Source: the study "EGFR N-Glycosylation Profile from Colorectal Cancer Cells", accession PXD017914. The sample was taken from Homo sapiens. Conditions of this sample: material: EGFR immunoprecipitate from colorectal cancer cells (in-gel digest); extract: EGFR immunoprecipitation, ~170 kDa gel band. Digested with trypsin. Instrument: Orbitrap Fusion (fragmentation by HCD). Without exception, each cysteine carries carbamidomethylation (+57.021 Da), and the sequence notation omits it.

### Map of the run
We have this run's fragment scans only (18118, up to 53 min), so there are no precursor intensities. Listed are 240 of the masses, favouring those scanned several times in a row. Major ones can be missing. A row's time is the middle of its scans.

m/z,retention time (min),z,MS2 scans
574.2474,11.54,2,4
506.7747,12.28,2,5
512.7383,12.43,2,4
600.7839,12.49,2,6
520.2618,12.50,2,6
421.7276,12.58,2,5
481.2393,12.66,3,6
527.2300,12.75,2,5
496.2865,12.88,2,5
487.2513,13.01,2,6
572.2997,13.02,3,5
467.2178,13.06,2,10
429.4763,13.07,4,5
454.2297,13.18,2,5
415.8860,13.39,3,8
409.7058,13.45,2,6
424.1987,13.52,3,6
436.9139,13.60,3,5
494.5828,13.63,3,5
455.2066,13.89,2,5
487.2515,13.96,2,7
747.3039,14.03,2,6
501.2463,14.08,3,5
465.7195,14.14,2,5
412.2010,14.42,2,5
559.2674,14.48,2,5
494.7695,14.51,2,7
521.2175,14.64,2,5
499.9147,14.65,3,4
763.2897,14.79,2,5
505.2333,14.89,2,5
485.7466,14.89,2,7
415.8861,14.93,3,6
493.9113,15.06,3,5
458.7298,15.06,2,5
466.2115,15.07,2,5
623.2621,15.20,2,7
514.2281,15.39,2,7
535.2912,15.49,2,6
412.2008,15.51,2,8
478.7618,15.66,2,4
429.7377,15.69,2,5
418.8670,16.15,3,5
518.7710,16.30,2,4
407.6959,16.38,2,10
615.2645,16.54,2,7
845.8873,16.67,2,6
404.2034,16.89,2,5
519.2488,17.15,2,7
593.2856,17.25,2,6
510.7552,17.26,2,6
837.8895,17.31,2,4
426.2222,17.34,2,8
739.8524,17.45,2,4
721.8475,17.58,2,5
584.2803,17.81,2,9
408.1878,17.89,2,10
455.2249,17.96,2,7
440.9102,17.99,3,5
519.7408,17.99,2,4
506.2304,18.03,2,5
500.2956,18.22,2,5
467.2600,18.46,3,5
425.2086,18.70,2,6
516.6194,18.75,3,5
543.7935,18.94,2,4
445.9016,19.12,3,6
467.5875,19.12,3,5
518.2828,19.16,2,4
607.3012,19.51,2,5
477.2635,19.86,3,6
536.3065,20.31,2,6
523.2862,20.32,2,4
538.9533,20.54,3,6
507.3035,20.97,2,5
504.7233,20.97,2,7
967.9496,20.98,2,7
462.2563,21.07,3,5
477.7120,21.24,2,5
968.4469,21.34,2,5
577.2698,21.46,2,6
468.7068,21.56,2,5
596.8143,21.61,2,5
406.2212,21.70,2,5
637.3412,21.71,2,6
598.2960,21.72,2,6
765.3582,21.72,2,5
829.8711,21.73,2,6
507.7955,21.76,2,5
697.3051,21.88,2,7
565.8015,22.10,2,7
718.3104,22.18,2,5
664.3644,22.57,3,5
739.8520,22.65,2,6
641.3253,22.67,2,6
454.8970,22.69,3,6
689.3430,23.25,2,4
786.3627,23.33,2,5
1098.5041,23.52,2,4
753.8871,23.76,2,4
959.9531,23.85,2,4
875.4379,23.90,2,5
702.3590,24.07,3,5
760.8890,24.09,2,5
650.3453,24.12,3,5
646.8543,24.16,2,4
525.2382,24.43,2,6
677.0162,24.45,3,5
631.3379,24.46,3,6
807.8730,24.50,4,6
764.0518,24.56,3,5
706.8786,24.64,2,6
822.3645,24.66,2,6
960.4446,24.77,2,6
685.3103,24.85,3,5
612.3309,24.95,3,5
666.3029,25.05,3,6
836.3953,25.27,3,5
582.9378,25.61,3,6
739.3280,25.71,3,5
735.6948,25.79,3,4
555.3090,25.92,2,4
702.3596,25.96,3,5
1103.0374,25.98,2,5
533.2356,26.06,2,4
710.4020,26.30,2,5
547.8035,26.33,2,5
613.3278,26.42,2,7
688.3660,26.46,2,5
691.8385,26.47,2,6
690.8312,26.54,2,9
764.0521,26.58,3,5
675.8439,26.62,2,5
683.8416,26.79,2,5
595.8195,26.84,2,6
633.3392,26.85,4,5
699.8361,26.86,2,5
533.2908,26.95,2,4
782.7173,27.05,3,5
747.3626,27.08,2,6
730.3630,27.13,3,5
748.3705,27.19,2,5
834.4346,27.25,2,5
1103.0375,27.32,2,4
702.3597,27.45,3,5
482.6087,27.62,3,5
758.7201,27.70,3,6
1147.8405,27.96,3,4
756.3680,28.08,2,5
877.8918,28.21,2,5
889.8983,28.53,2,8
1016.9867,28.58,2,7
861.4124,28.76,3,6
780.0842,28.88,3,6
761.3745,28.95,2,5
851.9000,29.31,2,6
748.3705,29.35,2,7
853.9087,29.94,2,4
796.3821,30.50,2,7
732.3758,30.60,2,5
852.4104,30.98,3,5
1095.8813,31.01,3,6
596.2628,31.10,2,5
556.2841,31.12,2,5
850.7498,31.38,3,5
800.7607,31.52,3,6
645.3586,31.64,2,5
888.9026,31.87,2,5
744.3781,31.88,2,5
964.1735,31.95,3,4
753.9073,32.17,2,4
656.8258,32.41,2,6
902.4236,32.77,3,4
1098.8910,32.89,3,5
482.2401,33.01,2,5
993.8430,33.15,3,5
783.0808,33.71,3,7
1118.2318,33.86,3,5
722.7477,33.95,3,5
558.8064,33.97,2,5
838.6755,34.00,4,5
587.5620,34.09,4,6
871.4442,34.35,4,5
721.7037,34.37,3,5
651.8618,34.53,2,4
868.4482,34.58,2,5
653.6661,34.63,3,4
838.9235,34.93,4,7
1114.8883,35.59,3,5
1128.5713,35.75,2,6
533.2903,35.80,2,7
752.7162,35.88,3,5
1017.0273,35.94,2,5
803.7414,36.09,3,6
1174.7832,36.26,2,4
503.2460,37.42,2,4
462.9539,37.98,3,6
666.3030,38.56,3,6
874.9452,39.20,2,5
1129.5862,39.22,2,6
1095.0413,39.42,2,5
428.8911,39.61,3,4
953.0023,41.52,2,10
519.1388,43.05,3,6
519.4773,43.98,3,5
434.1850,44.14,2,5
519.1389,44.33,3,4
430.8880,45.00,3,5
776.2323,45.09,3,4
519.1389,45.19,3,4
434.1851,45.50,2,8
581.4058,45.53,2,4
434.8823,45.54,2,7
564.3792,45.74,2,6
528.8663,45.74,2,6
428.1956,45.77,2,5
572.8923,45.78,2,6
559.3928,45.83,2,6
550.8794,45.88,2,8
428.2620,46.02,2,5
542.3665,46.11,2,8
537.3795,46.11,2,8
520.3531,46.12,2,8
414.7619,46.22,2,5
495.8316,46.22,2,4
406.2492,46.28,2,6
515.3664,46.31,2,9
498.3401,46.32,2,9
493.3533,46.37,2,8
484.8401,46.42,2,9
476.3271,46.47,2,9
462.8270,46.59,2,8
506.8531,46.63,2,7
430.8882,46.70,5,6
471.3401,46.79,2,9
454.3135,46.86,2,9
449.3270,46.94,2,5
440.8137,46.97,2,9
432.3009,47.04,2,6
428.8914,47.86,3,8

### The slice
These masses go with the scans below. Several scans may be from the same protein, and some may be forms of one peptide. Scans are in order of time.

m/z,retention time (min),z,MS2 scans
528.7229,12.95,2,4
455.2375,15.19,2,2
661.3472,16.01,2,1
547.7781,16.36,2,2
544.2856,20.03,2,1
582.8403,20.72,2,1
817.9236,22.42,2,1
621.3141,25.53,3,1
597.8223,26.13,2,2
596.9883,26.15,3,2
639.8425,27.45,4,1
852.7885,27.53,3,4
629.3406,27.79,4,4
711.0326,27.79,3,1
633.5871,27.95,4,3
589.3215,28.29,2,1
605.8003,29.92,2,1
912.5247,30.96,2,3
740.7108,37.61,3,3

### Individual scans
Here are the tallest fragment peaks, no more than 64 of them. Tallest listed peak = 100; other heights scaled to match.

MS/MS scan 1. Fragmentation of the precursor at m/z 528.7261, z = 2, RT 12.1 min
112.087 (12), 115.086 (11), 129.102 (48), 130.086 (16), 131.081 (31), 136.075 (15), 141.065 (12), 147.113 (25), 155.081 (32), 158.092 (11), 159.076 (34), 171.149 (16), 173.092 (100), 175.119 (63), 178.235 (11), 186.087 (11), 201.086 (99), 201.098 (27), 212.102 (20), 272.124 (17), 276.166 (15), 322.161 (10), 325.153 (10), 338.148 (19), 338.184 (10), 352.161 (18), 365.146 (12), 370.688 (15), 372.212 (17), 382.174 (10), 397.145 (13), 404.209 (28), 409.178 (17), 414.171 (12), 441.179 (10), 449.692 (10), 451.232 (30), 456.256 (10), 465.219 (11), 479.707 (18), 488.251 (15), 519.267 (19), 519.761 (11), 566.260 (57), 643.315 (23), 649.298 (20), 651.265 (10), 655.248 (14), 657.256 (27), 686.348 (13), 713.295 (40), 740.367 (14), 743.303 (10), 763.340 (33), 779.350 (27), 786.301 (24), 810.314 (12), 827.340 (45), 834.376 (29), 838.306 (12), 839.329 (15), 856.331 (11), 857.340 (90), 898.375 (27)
Call: ASANM[Oxidation]DLM[Dioxidation]R (0.90)
Assigned peaks: {"175.119": "y_1 +R", "338.148": "y_2 +M[Dioxidation]", "451.232": "y_3 +L", "566.260": "y_4 +D", "713.295": "y_5 +M[Oxidation]", "827.340": "y_6 +N", "414.171": "y_6²⁺", "898.375": "y_7 +A", "449.692": "y_7²⁺", "159.076": "b_2 +AS", "158.092": "y_1-NH3", "649.298": "y_5-CH4SO", "763.340": "y_6-CH4SO", "810.314": "y_6-NH3", "382.174": "y_6-CH4SO²⁺", "834.376": "y_7-CH4SO", "441.179": "y_7-NH3²⁺", "141.065": "b_2-H2O", "212.102": "b_3-H2O", "131.081": "a_2", "112.087": "immonium R-NH3"}

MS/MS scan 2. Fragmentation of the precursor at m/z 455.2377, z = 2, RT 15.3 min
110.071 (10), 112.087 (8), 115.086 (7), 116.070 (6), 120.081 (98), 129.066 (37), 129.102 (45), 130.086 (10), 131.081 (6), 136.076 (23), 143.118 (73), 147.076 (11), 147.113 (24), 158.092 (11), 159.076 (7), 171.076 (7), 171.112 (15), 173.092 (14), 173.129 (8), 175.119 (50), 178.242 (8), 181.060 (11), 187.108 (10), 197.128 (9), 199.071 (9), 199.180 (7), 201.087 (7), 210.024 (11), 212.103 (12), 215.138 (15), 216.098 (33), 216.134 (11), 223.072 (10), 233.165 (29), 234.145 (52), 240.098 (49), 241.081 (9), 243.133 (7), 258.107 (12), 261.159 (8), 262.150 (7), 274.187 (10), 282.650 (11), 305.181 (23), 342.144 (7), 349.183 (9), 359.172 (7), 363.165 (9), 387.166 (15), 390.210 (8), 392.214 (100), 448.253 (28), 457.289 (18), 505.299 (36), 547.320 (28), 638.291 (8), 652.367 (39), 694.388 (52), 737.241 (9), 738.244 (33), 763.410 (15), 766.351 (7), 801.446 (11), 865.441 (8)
Call: EQFISASK (0.99)
Assigned peaks: {"147.113": "y_1 +K", "234.145": "y_2 +S", "305.181": "y_3 +A", "392.214": "y_4 +S", "505.299": "y_5 +I", "652.367": "y_6 +F", "258.107": "b_2 +EQ", "129.102": "y_1-H2O", "130.086": "y_1-NH3", "216.134": "y_2-H2O", "240.098": "b_2-H2O", "241.081": "b_2-NH3", "387.166": "b_3-H2O", "120.081": "immonium F"}

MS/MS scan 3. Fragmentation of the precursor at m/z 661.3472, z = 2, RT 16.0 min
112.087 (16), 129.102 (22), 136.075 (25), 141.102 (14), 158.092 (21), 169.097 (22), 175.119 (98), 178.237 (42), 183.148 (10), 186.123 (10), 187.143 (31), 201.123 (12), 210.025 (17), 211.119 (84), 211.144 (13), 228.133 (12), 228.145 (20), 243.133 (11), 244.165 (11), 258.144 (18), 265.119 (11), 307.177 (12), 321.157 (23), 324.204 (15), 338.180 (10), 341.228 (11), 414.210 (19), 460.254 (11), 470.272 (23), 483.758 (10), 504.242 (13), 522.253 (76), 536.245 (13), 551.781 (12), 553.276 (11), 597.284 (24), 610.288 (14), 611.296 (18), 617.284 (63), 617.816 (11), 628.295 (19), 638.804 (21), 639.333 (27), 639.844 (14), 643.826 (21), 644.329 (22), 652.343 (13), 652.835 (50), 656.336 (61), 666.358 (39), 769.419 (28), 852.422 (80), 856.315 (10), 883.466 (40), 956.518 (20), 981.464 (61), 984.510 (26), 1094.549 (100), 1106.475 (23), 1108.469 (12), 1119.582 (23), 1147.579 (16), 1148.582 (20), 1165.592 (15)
Call: ARLEGEINTYR (0.99)
Assigned peaks: {"175.119": "y_1 +R", "338.180": "y_2 +Y", "553.276": "y_4 +NT", "666.358": "y_5 +I", "852.422": "y_7 +GE", "981.464": "y_8 +E", "1094.549": "y_9 +L", "228.145": "b_2 +AR", "341.228": "b_3 +L", "470.272": "b_4 +E", "656.336": "b_6 +GE", "769.419": "b_7 +I", "883.466": "b_8 +N", "984.510": "b_9 +T", "1147.579": "b_10 +Y", "158.092": "y_1-NH3", "321.157": "y_2-NH3", "536.245": "y_4-NH3", "211.119": "b_2-NH3", "324.204": "b_3-NH3", "483.758": "b_9-H2O²⁺", "956.518": "a_9", "1119.582": "a_10", "652.343": "parent-H2O²⁺", "652.835": "parent-NH3²⁺", "228.133": "int. IN", "243.133": "int. LE", "265.119": "int. TY", "112.087": "immonium R-NH3", "136.075": "immonium Y", "1148.582": "b_10 13C"}

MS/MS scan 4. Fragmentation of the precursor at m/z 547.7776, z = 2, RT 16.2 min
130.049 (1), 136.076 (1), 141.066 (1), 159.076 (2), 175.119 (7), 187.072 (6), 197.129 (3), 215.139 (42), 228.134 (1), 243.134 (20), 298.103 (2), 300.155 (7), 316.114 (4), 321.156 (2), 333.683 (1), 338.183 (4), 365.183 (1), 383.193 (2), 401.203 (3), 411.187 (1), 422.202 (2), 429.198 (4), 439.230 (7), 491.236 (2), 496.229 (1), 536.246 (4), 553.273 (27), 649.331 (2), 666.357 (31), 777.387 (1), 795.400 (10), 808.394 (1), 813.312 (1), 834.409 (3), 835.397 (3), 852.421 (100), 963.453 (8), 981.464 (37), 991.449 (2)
Compared with scan 3, this peptide measures about 227.14 Da lighter. Recurring here: that scan's y_1, y_2, y_4, y_5, y_7 and y_8. Shifted by that mass: scan 3's b_4 to 243.134 (b_2 here), b_6 to 429.198 (b_4 here).
Call: LEGEINTYR (0.99)
Assigned peaks: {"175.119": "y_1 +R", "338.183": "y_2 +Y", "439.230": "y_3 +T", "553.273": "y_4 +N", "666.357": "y_5 +I", "333.683": "y_5²⁺", "795.400": "y_6 +E", "852.421": "y_7 +G", "981.464": "y_8 +E", "491.236": "y_8²⁺", "243.134": "b_2 +LE", "300.155": "b_3 +G", "429.198": "b_4 +E", "321.156": "y_2-NH3", "422.202": "y_3-NH3", "536.246": "y_4-NH3", "649.331": "y_5-NH3", "777.387": "y_6-H2O", "834.409": "y_7-H2O", "835.397": "y_7-NH3", "963.453": "y_8-H2O", "411.187": "b_4-H2O", "215.139": "a_2", "401.203": "a_4", "159.076": "int. EG-CO", "187.072": "int. EG", "228.134": "int. IN", "298.103": "int. EGE-H2O", "316.114": "int. EGE", "136.076": "immonium Y"}

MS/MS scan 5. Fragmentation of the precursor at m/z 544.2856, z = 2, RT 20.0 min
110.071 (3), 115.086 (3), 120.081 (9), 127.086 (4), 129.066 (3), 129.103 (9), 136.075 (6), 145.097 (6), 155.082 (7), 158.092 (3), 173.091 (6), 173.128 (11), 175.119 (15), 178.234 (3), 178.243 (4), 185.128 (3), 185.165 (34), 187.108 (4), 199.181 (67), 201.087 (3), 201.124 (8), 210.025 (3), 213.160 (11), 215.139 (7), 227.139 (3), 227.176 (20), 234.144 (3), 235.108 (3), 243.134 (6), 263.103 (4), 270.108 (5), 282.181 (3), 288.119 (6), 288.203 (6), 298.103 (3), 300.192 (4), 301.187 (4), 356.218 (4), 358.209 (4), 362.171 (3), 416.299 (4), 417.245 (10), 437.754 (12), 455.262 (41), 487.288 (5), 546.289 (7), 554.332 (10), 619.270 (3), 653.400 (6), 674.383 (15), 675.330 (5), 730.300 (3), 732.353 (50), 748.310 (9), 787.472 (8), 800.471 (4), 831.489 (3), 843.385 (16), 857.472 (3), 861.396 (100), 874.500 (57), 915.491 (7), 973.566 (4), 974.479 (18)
Call: LLEGEEERL (0.99)
Assigned peaks: {"288.203": "y_2 +RL", "417.245": "y_3 +E", "546.289": "y_4 +E", "675.330": "y_5 +E", "732.353": "y_6 +G", "861.396": "y_7 +E", "974.479": "y_8 +L", "227.176": "b_2 +LL", "356.218": "b_3 +E", "843.385": "y_7-H2O", "199.181": "a_2", "215.139": "int. LE-CO", "243.134": "int. LE"}

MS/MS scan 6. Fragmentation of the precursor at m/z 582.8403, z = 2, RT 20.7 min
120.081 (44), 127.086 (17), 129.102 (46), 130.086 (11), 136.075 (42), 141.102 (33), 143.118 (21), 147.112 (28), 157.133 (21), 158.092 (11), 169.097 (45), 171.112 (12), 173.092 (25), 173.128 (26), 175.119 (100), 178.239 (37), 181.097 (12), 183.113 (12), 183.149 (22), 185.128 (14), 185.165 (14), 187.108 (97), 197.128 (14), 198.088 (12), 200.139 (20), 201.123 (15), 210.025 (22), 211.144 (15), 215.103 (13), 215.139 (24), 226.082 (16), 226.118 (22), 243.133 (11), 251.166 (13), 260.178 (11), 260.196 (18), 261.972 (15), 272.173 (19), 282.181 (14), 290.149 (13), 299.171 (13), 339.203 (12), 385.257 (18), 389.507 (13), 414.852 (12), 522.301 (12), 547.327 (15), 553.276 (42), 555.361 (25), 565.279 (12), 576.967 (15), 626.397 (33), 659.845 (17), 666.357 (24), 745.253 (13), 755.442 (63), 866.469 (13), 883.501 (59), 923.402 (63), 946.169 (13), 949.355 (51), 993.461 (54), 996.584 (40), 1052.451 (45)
Call: APLQEAAVIPR (0.99)
Assigned peaks: {"175.119": "y_1 +R", "272.173": "y_2 +P", "385.257": "y_3 +I", "555.361": "y_5 +AV", "626.397": "y_6 +A", "755.442": "y_7 +E", "883.501": "y_8 +Q", "996.584": "y_9 +L", "547.327": "y_10²⁺ +P", "169.097": "b_2 +AP", "282.181": "b_3 +L", "158.092": "y_1-NH3", "866.469": "y_8-NH3", "141.102": "a_2", "339.203": "int. PLQ"}

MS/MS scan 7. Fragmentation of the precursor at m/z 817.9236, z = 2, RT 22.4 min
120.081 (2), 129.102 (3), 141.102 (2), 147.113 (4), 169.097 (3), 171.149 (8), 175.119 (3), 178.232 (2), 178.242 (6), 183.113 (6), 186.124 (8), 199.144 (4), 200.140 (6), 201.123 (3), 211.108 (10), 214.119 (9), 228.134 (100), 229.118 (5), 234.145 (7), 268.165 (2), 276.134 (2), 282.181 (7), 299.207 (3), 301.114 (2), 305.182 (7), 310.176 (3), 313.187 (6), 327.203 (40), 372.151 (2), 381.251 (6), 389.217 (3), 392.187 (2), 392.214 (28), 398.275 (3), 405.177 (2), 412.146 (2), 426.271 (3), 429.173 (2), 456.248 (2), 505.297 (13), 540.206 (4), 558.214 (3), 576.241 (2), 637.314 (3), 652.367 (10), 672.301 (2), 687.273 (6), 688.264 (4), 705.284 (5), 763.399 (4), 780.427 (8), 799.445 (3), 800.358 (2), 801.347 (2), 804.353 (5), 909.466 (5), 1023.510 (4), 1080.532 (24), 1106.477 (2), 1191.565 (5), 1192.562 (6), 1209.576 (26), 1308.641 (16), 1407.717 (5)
Compared with scan 2, this peptide measures about 725.37 Da heavier. Recurring here: that scan's y_1, y_2, y_3, y_4, y_5 and y_6.
Call: INVVEGNEQFISASK (0.99)
Assigned peaks: {"147.113": "y_1 +K", "234.145": "y_2 +S", "305.182": "y_3 +A", "392.214": "y_4 +S", "505.297": "y_5 +I", "652.367": "y_6 +F", "780.427": "y_7 +Q", "909.466": "y_8 +E", "1023.510": "y_9 +N", "1080.532": "y_10 +G", "1209.576": "y_11 +E", "1308.641": "y_12 +V", "1407.717": "y_13 +V", "228.134": "b_2 +IN", "327.203": "b_3 +V", "426.271": "b_4 +V", "129.102": "y_1-H2O", "763.399": "y_7-NH3", "1191.565": "y_11-H2O", "211.108": "b_2-NH3", "310.176": "b_3-NH3", "200.140": "a_2", "299.207": "a_3", "398.275": "a_4", "171.149": "int. VV-CO", "183.113": "int. IS-H2O", "186.124": "int. NV-CO", "199.144": "int. VV", "201.123": "int. IS", "214.119": "int. NV", "229.118": "int. VE", "276.134": "int. QF", "301.114": "int. EGN", "313.187": "int. NVV", "372.151": "int. NEQ", "389.217": "int. QFI", "405.177": "int. EQF", "429.173": "int. GNEQ", "120.081": "immonium F", "1192.562": "y_11-H2O 13C"}

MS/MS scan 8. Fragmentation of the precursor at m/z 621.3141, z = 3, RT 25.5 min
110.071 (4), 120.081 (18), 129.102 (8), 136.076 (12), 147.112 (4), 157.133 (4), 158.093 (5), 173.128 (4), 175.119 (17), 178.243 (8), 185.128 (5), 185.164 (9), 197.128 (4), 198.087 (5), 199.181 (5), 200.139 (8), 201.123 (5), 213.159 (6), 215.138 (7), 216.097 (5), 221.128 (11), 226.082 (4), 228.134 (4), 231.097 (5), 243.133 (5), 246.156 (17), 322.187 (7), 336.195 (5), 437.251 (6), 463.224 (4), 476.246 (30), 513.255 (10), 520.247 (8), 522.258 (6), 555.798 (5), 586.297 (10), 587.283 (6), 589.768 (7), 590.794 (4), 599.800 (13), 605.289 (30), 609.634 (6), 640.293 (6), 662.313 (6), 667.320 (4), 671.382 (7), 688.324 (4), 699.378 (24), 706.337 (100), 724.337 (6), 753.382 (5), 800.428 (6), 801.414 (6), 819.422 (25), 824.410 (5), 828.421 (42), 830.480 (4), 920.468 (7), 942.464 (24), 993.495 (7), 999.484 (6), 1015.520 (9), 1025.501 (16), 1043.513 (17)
Call: NLRDSLENTLTETEAR (0.99)
Assigned peaks: {"175.119": "y_1 +R", "246.156": "y_2 +A", "476.246": "y_4 +TE", "605.289": "y_5 +E", "706.337": "y_6 +T", "819.422": "y_7 +L", "920.468": "y_8 +T", "228.134": "b_2 +NL", "586.297": "b_5 +RDS", "699.378": "b_6 +L", "828.421": "b_7 +E", "942.464": "b_8 +N", "1043.513": "b_9 +T", "522.258": "b_9²⁺", "158.093": "y_1-NH3", "587.283": "y_5-H2O", "688.324": "y_6-H2O", "801.414": "y_7-H2O", "463.224": "b_8-NH3²⁺", "1025.501": "b_9-H2O", "513.255": "b_9-H2O²⁺", "200.139": "a_2", "671.382": "a_6", "800.428": "a_7", "1015.520": "a_9", "173.128": "int. SL-CO", "197.128": "int. TL-H2O", "198.087": "int. NT-H2O", "201.123": "int. SL", "215.138": "int. TL", "216.097": "int. NT", "231.097": "int. TE", "243.133": "int. LE"}

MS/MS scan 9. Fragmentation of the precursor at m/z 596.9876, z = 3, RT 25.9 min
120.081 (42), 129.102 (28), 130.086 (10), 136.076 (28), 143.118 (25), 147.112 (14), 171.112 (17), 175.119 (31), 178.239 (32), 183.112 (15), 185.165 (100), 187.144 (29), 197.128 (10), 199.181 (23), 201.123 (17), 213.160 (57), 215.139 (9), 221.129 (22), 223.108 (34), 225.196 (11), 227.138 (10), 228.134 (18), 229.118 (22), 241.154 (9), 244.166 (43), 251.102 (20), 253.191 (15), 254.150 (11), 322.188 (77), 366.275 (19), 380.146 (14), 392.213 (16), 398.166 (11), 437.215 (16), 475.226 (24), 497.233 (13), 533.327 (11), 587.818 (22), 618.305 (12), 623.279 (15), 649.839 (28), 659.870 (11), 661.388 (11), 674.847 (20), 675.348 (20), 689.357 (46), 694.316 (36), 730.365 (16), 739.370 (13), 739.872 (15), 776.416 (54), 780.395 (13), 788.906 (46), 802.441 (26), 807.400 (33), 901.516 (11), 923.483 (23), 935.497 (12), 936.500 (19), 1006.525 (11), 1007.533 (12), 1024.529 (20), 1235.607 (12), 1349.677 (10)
Call: LVVEIDNAKLAADDFR (0.99)
Assigned peaks: {"175.119": "y_1 +R", "322.188": "y_2 +F", "437.215": "y_3 +D", "623.279": "y_5 +AD", "694.316": "y_6 +A", "807.400": "y_7 +L", "935.497": "y_8 +K", "1006.525": "y_9 +A", "1235.607": "y_11 +DN", "618.305": "y_11²⁺", "674.847": "y_12²⁺ +I", "739.370": "y_13²⁺ +E", "788.906": "y_14²⁺ +V", "213.160": "b_2 +LV", "730.365": "y_13-H2O²⁺", "780.395": "y_14-NH3²⁺", "185.165": "a_2", "120.081": "immonium F", "675.348": "y_12²⁺ 13C", "739.872": "y_13²⁺ 13C", "1007.533": "y_9 13C"}
Further peaks fit a co-eluting peptide: GITFDSGGISIK, charge 2, m/z 597.82; its peaks: y_1 147.112, b_2 171.112, y_7 661.388, y_8 776.416, y_9 923.483, y_10 1024.529

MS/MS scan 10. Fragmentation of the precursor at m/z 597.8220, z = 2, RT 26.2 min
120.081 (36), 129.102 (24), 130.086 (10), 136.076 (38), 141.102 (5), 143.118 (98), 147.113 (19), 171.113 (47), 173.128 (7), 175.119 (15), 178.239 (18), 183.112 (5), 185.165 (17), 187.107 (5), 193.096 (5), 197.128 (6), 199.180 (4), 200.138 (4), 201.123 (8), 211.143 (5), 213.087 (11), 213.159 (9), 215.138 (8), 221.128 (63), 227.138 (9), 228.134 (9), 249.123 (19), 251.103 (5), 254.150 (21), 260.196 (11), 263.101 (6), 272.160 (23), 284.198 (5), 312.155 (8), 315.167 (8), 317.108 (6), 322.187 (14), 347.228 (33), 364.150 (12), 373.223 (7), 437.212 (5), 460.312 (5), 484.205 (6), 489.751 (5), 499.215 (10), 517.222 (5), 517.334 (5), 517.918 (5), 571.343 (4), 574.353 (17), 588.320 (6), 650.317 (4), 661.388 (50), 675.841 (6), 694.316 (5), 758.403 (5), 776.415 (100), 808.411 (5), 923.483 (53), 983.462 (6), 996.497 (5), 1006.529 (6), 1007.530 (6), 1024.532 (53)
Call: GITFDSGGISIK (0.99)
Assigned peaks: {"147.113": "y_1 +K", "260.196": "y_2 +I", "347.228": "y_3 +S", "460.312": "y_4 +I", "517.334": "y_5 +G", "574.353": "y_6 +G", "661.388": "y_7 +S", "776.415": "y_8 +D", "923.483": "y_9 +F", "1024.532": "y_10 +T", "171.113": "b_2 +GI", "272.160": "b_3 +T", "129.102": "y_1-H2O", "130.086": "y_1-NH3", "758.403": "y_8-H2O", "1006.529": "y_10-H2O", "254.150": "b_3-H2O", "143.118": "a_2", "173.128": "int. IS-CO", "183.112": "int. IS-H2O", "197.128": "int. IT-H2O", "201.123": "int. IS", "215.138": "int. IT", "221.128": "int. TF-CO", "228.134": "int. GGI", "249.123": "int. TF", "263.101": "int. FD", "315.167": "int. SGGI", "317.108": "int. DSGG", "364.150": "int. TFD", "120.081": "immonium F", "1007.530": "y_10-H2O 13C"}

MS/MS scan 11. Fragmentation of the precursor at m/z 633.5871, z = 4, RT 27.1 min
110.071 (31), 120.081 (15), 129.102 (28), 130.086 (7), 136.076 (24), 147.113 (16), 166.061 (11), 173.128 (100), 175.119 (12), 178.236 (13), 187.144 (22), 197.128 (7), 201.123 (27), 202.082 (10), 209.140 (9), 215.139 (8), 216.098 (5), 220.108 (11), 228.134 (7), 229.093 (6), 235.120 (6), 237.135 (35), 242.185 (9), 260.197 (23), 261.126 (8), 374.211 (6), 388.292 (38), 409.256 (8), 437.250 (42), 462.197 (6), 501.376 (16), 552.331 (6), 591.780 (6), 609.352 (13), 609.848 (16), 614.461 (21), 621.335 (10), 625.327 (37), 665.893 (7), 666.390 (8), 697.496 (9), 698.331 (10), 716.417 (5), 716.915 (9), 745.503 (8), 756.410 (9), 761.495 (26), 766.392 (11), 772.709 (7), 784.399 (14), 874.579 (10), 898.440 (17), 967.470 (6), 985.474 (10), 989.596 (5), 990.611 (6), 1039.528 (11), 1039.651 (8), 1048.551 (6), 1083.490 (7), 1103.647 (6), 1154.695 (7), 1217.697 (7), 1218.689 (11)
Call: SIVHPSYNSNTLNNDIM[Oxidation]LIKLK at M+1 (0.50); alternatively SIVHPSYNSN[Deamidated]TLNNDIM[Oxidation]LIKLK (0.40)
Assigned peaks, taking the likeliest candidate: {"147.113": "y_1 +K", "260.197": "y_2 +L", "388.292": "y_3 +K", "501.376": "y_4 +I", "614.461": "y_5 +L", "761.495": "y_6 +M[Oxidation]", "874.579": "y_7 +I", "1103.647": "y_9 +ND", "552.331": "y_9²⁺", "1217.697": "y_10 +N", "609.352": "y_10²⁺", "665.893": "y_11²⁺ +L", "716.417": "y_12²⁺ +T", "201.123": "b_2 +SI", "437.250": "b_4 +VH", "621.335": "b_6 +PS", "784.399": "b_7 +Y", "898.440": "b_8 +N", "985.474": "b_9 +S", "129.102": "y_1-H2O", "130.086": "y_1-NH3", "242.185": "y_2-H2O", "697.496": "y_6-CH4SO", "1039.651": "y_9-CH4SO", "766.392": "b_7-H2O", "967.470": "b_9-H2O", "591.780": "b_11-H2O²⁺", "173.128": "a_2", "409.256": "a_4", "187.144": "int. TL-CO", "197.128": "int. TL-H2O", "202.082": "int. NS", "209.140": "int. VH-CO", "215.139": "int. TL", "216.098": "int. NT", "228.134": "int. LN", "229.093": "int. NN", "235.120": "int. HP", "237.135": "int. VH", "261.126": "int. IM[Oxidation]", "374.211": "int. IM[Oxidation]L", "462.197": "int. PSYN", "110.071": "immonium H", "136.076": "immonium Y", "609.848": "y_10²⁺ 13C", "666.390": "y_11²⁺ 13C", "716.915": "y_12²⁺ 13C"}

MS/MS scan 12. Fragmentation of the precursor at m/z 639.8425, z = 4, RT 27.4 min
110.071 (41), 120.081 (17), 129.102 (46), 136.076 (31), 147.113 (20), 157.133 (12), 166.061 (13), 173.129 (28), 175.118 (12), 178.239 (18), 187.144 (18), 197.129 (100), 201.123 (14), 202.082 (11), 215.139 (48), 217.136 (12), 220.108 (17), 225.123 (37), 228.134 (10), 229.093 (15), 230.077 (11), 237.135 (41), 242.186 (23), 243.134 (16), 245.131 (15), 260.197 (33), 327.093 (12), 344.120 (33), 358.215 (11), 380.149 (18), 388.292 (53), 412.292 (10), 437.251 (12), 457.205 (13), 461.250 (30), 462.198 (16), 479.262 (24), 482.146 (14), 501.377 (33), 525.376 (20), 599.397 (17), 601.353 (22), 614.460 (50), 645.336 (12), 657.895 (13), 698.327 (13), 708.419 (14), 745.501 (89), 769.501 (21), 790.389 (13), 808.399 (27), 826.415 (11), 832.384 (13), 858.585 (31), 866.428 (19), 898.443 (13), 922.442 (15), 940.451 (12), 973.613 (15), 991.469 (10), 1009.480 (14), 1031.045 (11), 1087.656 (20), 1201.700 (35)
Call: [Acetyl]-SIVHPSYNSNTLNNDIMLIKLK (0.85)
Assigned peaks: {"147.113": "y_1 +K", "260.197": "y_2 +L", "388.292": "y_3 +K", "501.377": "y_4 +I", "614.460": "y_5 +L", "745.501": "y_6 +M", "858.585": "y_7 +I", "973.613": "y_8 +D", "1087.656": "y_9 +N", "1201.700": "y_10 +N", "601.353": "y_10²⁺", "657.895": "y_11²⁺ +L", "708.419": "y_12²⁺ +T", "243.134": "b_2 +[Acetyl]-SI", "479.262": "b_4 +VH", "826.415": "b_7 +PSY", "940.451": "b_8 +N", "129.102": "y_1-H2O", "242.186": "y_2-H2O", "1031.045": "y_18-NH3²⁺", "225.123": "b_2-H2O", "461.250": "b_4-H2O", "645.336": "b_6-H2O", "808.399": "b_7-H2O", "922.442": "b_8-H2O", "1009.480": "b_9-H2O", "215.139": "a_2", "202.082": "int. NS", "217.136": "int. IM-CO", "228.134": "int. LN", "229.093": "int. NN", "230.077": "int. ND", "237.135": "int. VH", "245.131": "int. IM", "344.120": "int. NND", "358.215": "int. IML", "457.205": "int. LNND", "462.198": "int. PSYN", "110.071": "immonium H", "136.076": "immonium Y"}

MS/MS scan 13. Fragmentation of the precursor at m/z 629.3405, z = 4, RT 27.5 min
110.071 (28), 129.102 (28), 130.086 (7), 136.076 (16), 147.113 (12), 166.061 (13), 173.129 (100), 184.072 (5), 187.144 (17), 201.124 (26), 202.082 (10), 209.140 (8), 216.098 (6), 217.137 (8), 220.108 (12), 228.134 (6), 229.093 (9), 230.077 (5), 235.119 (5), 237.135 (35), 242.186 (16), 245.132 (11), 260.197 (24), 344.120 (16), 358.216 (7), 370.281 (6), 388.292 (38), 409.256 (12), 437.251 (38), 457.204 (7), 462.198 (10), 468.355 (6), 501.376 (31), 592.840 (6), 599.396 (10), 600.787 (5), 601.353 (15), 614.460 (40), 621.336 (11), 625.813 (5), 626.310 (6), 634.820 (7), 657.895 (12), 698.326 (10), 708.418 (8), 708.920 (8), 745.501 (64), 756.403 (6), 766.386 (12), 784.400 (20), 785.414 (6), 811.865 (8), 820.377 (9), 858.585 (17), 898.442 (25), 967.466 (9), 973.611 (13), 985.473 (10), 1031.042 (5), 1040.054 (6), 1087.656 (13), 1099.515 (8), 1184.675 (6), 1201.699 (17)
Compared with scan 12, the neutral mass is about 42.01 Da lighter. Shared peaks include that scan's y_6, y_7, y_8, y_9, y_10, y_10²⁺, y_11²⁺ and y_12²⁺. Shifted by that mass: that scan's b_2 to 201.124, b_4 to 437.251, b_7 to 784.400, b_8 to 898.442.
Call: SIVHPSYNSNTLNNDIMLIKLK (0.99)
Assigned peaks: {"147.113": "y_1 +K", "260.197": "y_2 +L", "388.292": "y_3 +K", "501.376": "y_4 +I", "614.460": "y_5 +L", "745.501": "y_6 +M", "858.585": "y_7 +I", "973.611": "y_8 +D", "1087.656": "y_9 +N", "1201.699": "y_10 +N", "601.353": "y_10²⁺", "657.895": "y_11²⁺ +L", "708.418": "y_12²⁺ +T", "201.124": "b_2 +SI", "437.251": "b_4 +VH", "621.336": "b_6 +PS", "784.400": "b_7 +Y", "898.442": "b_8 +N", "985.473": "b_9 +S", "1099.515": "b_10 +N", "600.787": "b_11²⁺ +T", "129.102": "y_1-H2O", "130.086": "y_1-NH3", "242.186": "y_2-H2O", "370.281": "y_3-H2O", "1184.675": "y_10-NH3", "592.840": "y_10-NH3²⁺", "1031.042": "y_18-NH3²⁺", "766.386": "b_7-H2O", "967.466": "b_9-H2O", "820.377": "b_15-NH3²⁺", "173.129": "a_2", "409.256": "a_4", "756.403": "a_7", "184.072": "int. NS-H2O", "202.082": "int. NS", "209.140": "int. VH-CO", "216.098": "int. NT", "217.137": "int. IM-CO", "228.134": "int. LN", "229.093": "int. NN", "230.077": "int. ND", "235.119": "int. HP", "237.135": "int. VH", "245.132": "int. IM", "344.120": "int. NND", "358.216": "int. IML", "457.204": "int. LNND", "462.198": "int. PSYN", "468.355": "int. LIKL", "110.071": "immonium H", "136.076": "immonium Y", "708.920": "y_12²⁺ 13C"}

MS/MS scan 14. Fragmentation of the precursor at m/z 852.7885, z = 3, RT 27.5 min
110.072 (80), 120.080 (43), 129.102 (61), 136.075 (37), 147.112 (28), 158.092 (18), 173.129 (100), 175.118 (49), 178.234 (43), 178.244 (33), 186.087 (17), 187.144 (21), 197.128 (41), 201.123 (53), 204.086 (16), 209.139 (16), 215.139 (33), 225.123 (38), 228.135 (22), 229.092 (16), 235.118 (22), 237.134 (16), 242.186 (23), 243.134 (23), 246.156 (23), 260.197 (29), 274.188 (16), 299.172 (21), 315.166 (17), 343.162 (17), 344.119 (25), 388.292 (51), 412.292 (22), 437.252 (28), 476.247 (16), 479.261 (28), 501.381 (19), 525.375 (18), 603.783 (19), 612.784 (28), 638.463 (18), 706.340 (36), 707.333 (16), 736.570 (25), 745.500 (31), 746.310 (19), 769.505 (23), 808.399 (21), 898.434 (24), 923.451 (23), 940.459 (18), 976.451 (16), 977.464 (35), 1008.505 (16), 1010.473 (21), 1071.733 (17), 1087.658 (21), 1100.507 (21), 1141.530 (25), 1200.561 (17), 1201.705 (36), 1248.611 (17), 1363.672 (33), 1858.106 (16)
Same neutral mass as scan 12, at another charge and at about the same time. Recurring here: scan 12's b_8, y_1, y_2, y_3, y_4, y_6, y_9 and y_10.
Call: [Acetyl]-SIVHPSYNSNTLNNDIMLIKLK (0.80)
Assigned peaks: {"147.112": "y_1 +K", "260.197": "y_2 +L", "388.292": "y_3 +K", "501.381": "y_4 +I", "745.500": "y_6 +ML", "1087.658": "y_9 +NDI", "1201.705": "y_10 +N", "243.134": "b_2 +[Acetyl]-SI", "479.261": "b_4 +VH", "940.459": "b_8", "1141.530": "b_10 +SN", "129.102": "y_1-H2O", "242.186": "y_2-H2O", "225.123": "b_2-H2O", "808.399": "b_7-H2O", "612.784": "b_11-H2O²⁺", "215.139": "a_2", "343.162": "int. NDI", "344.119": "int. NND", "110.072": "immonium H", "136.075": "immonium Y"}

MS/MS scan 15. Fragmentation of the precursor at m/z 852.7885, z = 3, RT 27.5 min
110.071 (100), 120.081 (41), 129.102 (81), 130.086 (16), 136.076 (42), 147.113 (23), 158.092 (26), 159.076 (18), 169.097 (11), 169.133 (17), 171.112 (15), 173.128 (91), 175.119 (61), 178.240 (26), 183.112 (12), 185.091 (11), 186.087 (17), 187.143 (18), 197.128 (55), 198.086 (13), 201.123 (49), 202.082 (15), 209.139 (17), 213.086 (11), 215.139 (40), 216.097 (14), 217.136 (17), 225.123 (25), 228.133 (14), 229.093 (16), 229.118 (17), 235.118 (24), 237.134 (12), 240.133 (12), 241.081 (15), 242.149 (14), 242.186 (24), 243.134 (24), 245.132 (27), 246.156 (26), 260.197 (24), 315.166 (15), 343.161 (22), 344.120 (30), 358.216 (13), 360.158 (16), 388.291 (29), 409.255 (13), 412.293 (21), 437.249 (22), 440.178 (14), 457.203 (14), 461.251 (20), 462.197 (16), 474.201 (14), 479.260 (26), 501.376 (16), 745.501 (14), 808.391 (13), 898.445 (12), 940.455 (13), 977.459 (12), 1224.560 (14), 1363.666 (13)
Call: [Acetyl]-SIVHPSYNSNTLNNDIMLIKLK (0.30)
Assigned peaks: {"147.113": "y_1 +K", "260.197": "y_2 +L", "388.291": "y_3 +K", "501.376": "y_4 +I", "745.501": "y_6 +ML", "243.134": "b_2 +[Acetyl]-SI", "479.260": "b_4 +VH", "240.133": "b_4²⁺", "940.455": "b_8", "129.102": "y_1-H2O", "130.086": "y_1-NH3", "242.186": "y_2-H2O", "225.123": "b_2-H2O", "461.251": "b_4-H2O", "808.391": "b_7-H2O", "1224.560": "b_11-H2O", "215.139": "a_2", "343.161": "int. NDI", "344.120": "int. NND", "358.216": "int. IML", "360.158": "int. DIM", "457.203": "int. LNND", "462.197": "int. PSYN", "474.201": "int. NDIM", "110.071": "immonium H", "136.076": "immonium Y"}

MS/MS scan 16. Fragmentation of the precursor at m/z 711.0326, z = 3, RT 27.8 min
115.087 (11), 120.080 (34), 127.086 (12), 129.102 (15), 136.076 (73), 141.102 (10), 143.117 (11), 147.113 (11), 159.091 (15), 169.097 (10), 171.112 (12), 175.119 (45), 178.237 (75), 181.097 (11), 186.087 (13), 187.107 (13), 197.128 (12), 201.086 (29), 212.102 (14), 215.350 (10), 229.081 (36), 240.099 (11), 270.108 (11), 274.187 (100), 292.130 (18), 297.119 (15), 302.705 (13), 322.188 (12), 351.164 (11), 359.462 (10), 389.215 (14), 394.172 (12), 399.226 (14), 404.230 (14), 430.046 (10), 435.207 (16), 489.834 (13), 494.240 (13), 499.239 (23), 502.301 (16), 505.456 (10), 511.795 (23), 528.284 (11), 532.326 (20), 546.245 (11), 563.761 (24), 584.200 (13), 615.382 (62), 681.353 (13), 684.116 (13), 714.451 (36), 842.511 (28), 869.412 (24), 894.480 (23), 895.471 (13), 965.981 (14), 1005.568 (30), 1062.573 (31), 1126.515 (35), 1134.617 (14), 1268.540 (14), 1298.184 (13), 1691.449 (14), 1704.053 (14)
Call: [Acetyl]-ADLERQNQEYQVLLDVR (0.85)
Assigned peaks: {"175.119": "y_1 +R", "274.187": "y_2 +V", "389.215": "y_3 +D", "502.301": "y_4 +L", "615.382": "y_5 +L", "714.451": "y_6 +V", "842.511": "y_7 +Q", "1005.568": "y_8 +Y", "1134.617": "y_9 +E", "895.471": "y_14²⁺", "229.081": "b_2 +[Acetyl]-AD", "869.412": "b_7", "435.207": "b_7²⁺", "499.239": "b_8²⁺ +Q", "1126.515": "b_9 +E", "563.761": "b_9²⁺", "201.086": "a_2", "292.130": "int. YQ", "136.076": "immonium Y"}

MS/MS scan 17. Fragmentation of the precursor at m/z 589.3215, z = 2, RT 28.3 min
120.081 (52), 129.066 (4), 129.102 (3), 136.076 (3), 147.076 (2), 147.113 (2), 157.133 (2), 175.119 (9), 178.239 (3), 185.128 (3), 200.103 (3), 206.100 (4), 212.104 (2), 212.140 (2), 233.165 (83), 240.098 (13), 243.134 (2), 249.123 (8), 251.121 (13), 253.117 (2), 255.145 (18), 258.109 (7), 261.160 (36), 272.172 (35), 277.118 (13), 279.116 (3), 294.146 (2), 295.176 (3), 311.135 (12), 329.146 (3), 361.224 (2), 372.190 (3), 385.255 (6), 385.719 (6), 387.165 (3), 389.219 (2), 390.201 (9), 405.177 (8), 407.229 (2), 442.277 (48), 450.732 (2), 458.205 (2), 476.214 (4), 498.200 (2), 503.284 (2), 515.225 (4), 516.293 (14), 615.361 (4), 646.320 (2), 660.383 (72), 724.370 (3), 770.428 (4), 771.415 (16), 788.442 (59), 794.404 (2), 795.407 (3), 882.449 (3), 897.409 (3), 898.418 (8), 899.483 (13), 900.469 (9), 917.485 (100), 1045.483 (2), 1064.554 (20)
Call: no peptide assigned

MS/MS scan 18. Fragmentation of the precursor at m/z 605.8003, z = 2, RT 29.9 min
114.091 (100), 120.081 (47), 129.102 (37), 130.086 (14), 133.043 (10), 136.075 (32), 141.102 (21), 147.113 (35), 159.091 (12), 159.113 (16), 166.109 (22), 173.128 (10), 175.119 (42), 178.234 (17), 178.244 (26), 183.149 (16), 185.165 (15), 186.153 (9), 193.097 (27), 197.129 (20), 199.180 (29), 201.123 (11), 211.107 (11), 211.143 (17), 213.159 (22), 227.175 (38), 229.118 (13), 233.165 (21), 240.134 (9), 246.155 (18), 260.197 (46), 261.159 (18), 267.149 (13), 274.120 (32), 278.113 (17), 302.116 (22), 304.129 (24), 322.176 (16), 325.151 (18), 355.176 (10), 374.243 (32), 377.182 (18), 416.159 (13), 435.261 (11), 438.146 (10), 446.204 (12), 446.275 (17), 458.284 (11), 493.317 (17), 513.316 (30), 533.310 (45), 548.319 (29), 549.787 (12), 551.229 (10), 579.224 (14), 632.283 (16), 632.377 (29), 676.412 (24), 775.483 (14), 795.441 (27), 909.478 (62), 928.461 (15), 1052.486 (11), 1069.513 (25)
Call: [Acetyl]-VCNYVSWIK (0.90)
Assigned peaks: {"147.113": "y_1 +K", "260.197": "y_2 +I", "446.275": "y_3 +W", "533.310": "y_4 +S", "632.377": "y_5 +V", "795.441": "y_6 +Y", "909.478": "y_7 +N", "1069.513": "y_8 +C", "302.116": "b_2 +[Acetyl]-VC", "416.159": "b_3 +N", "579.224": "b_4 +Y", "129.102": "y_1-H2O", "130.086": "y_1-NH3", "1052.486": "y_8-NH3", "114.091": "a_1", "274.120": "a_2", "551.229": "a_4", "377.182": "int. NYV", "438.146": "int. CNY", "133.043": "immonium C(cam)", "136.075": "immonium Y", "159.091": "immonium W"}

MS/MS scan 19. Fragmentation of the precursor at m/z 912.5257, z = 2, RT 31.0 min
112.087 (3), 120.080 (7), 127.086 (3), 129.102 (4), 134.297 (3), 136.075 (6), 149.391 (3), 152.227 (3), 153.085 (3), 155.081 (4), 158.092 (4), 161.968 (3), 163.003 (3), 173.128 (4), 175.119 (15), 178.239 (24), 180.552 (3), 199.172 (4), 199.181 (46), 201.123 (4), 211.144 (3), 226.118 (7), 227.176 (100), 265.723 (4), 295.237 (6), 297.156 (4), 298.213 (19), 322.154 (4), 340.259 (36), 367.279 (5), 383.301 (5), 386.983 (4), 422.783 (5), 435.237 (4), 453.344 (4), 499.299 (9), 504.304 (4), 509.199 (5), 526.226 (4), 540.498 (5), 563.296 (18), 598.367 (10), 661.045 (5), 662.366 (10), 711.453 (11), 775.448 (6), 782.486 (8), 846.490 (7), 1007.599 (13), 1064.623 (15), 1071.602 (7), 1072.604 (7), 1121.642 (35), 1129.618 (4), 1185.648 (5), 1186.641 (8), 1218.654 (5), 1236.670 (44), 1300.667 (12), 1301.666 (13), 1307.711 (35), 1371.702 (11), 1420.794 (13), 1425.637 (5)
Call: LIILAN[Deamidated]GGPQALVQIM[Oxidation]R (0.95)
Assigned peaks: {"175.119": "y_1 +R", "322.154": "y_2 +M[Oxidation]", "435.237": "y_3 +I", "563.296": "y_4 +Q", "662.366": "y_5 +V", "775.448": "y_6 +L", "846.490": "y_7 +A", "1071.602": "y_9 +PQ", "1185.648": "y_11 +GG", "1300.667": "y_12 +N[Deamidated]", "1371.702": "y_13 +A", "227.176": "b_2 +LI", "340.259": "b_3 +I", "453.344": "b_4 +L", "158.092": "y_1-NH3", "499.299": "y_4-CH4SO", "598.367": "y_5-CH4SO", "711.453": "y_6-CH4SO", "782.486": "y_7-CH4SO", "1007.599": "y_9-CH4SO", "1064.623": "y_10-CH4SO", "1121.642": "y_11-CH4SO", "1236.670": "y_12-CH4SO", "1307.711": "y_13-CH4SO", "1420.794": "y_14-CH4SO", "199.181": "a_2", "127.086": "int. GP-CO", "155.081": "int. GP", "226.118": "int. PQ", "297.156": "int. PQA", "298.213": "int. ILA", "112.087": "immonium R-NH3", "1072.604": "y_9 13C", "1301.666": "y_12 13C"}

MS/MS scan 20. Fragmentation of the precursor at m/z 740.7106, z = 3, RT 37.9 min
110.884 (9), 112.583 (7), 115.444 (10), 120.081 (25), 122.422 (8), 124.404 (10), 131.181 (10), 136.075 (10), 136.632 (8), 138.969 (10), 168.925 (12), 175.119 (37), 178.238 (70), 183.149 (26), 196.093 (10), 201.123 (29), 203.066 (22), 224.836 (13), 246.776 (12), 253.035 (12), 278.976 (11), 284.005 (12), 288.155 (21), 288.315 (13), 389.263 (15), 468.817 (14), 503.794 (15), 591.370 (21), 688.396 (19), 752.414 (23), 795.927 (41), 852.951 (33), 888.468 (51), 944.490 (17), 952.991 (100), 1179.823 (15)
Call: SDLEANSEALIQ[Deamidated]EIDFLRR (0.80)
Assigned peaks: {"175.119": "y_1 +R", "591.370": "y_4 +FLR", "752.414": "y_12²⁺", "795.927": "y_13²⁺ +S", "852.951": "y_14²⁺ +N", "888.468": "y_15²⁺ +A", "952.991": "y_16²⁺ +E", "203.066": "b_2 +SD", "688.396": "y_5-H2O", "288.155": "a_3", "120.081": "immonium F"}

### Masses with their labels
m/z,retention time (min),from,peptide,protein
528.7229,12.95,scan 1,ASANM[Oxidation]DLM[Dioxidation]R,LAP3
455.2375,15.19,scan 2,EQFISASK,"PRSS1 of Bos taurus, a contaminant"
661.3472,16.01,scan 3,ARLEGEINTYR,"KRT32 (or a close relative), a contaminant"
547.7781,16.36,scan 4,LEGEINTYR,"KRT32 (or a close relative), a contaminant"
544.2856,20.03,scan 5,LLEGEEERL,LMNA (or a close relative)
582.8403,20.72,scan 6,APLQEAAVIPR,JUP
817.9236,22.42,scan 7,INVVEGNEQFISASK,"PRSS1 of Bos taurus, a contaminant"
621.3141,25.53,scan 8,NLRDSLENTLTETEAR,-
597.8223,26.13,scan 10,GITFDSGGISIK,LAP3
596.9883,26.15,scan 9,LVVEIDNAKLAADDFR,"KRT35 (or a close relative), a contaminant"
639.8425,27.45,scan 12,[Acetyl]-SIVHPSYNSNTLNNDIMLIKLK,"PRSS1 of Bos taurus, a contaminant"
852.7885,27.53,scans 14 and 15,[Acetyl]-SIVHPSYNSNTLNNDIMLIKLK (uncertain),"PRSS1 of Bos taurus, a contaminant, if the peptide is right"
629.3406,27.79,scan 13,SIVHPSYNSNTLNNDIMLIKLK,"PRSS1 of Bos taurus, a contaminant"
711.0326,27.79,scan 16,[Acetyl]-ADLERQNQEYQVLLDVR,"KRT35 (or a close relative), a contaminant"
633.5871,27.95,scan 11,SIVHPSYNSNTLNNDIM[Oxidation]LIKLK at M+1 (modification uncertain),"PRSS1 of Bos taurus, a contaminant"
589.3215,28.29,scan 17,not assigned,-
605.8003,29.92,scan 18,[Acetyl]-VCNYVSWIK,"PRSS1 of Bos taurus, a contaminant"
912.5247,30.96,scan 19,LIILAN[Deamidated]GGPQALVQIM[Oxidation]R,JUP
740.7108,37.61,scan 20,SDLEANSEALIQ[Deamidated]EIDFLRR (uncertain),-

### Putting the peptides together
- Scans 1 and 10: 2 peptides of Cytosol aminopeptidase (LAP3, P28838). These scans cover residues 283-303 of its 519 residues.
- Scans 2, 7, 11, 12, 13 and 18: 4 peptides of Serine protease 1 (PRSS1, P00760, Bos taurus), a common contaminant. These scans cover residues 78-114 and 232-240 of its 246 residues. Scans 14 and 15 may belong here too.
- Scans 3 and 4: 2 peptides of Keratin, type I cuticular Ha2 (KRT32, Q14532), a common contaminant. These scans cover residues 387-397 of its 448 residues.
- Scans 6 and 19: 2 peptides of Junction plakoglobin (JUP, P14923). These scans cover residues 304-320 and 516-526 of its 745 residues.
- Scans 9 and 16: 2 peptides of Keratin, type I cuticular Ha5 (KRT35, Q92764), a common contaminant. These scans cover residues 168-183 and 371-387 of its 455 residues. 1 of the peptides could also come from a close relative.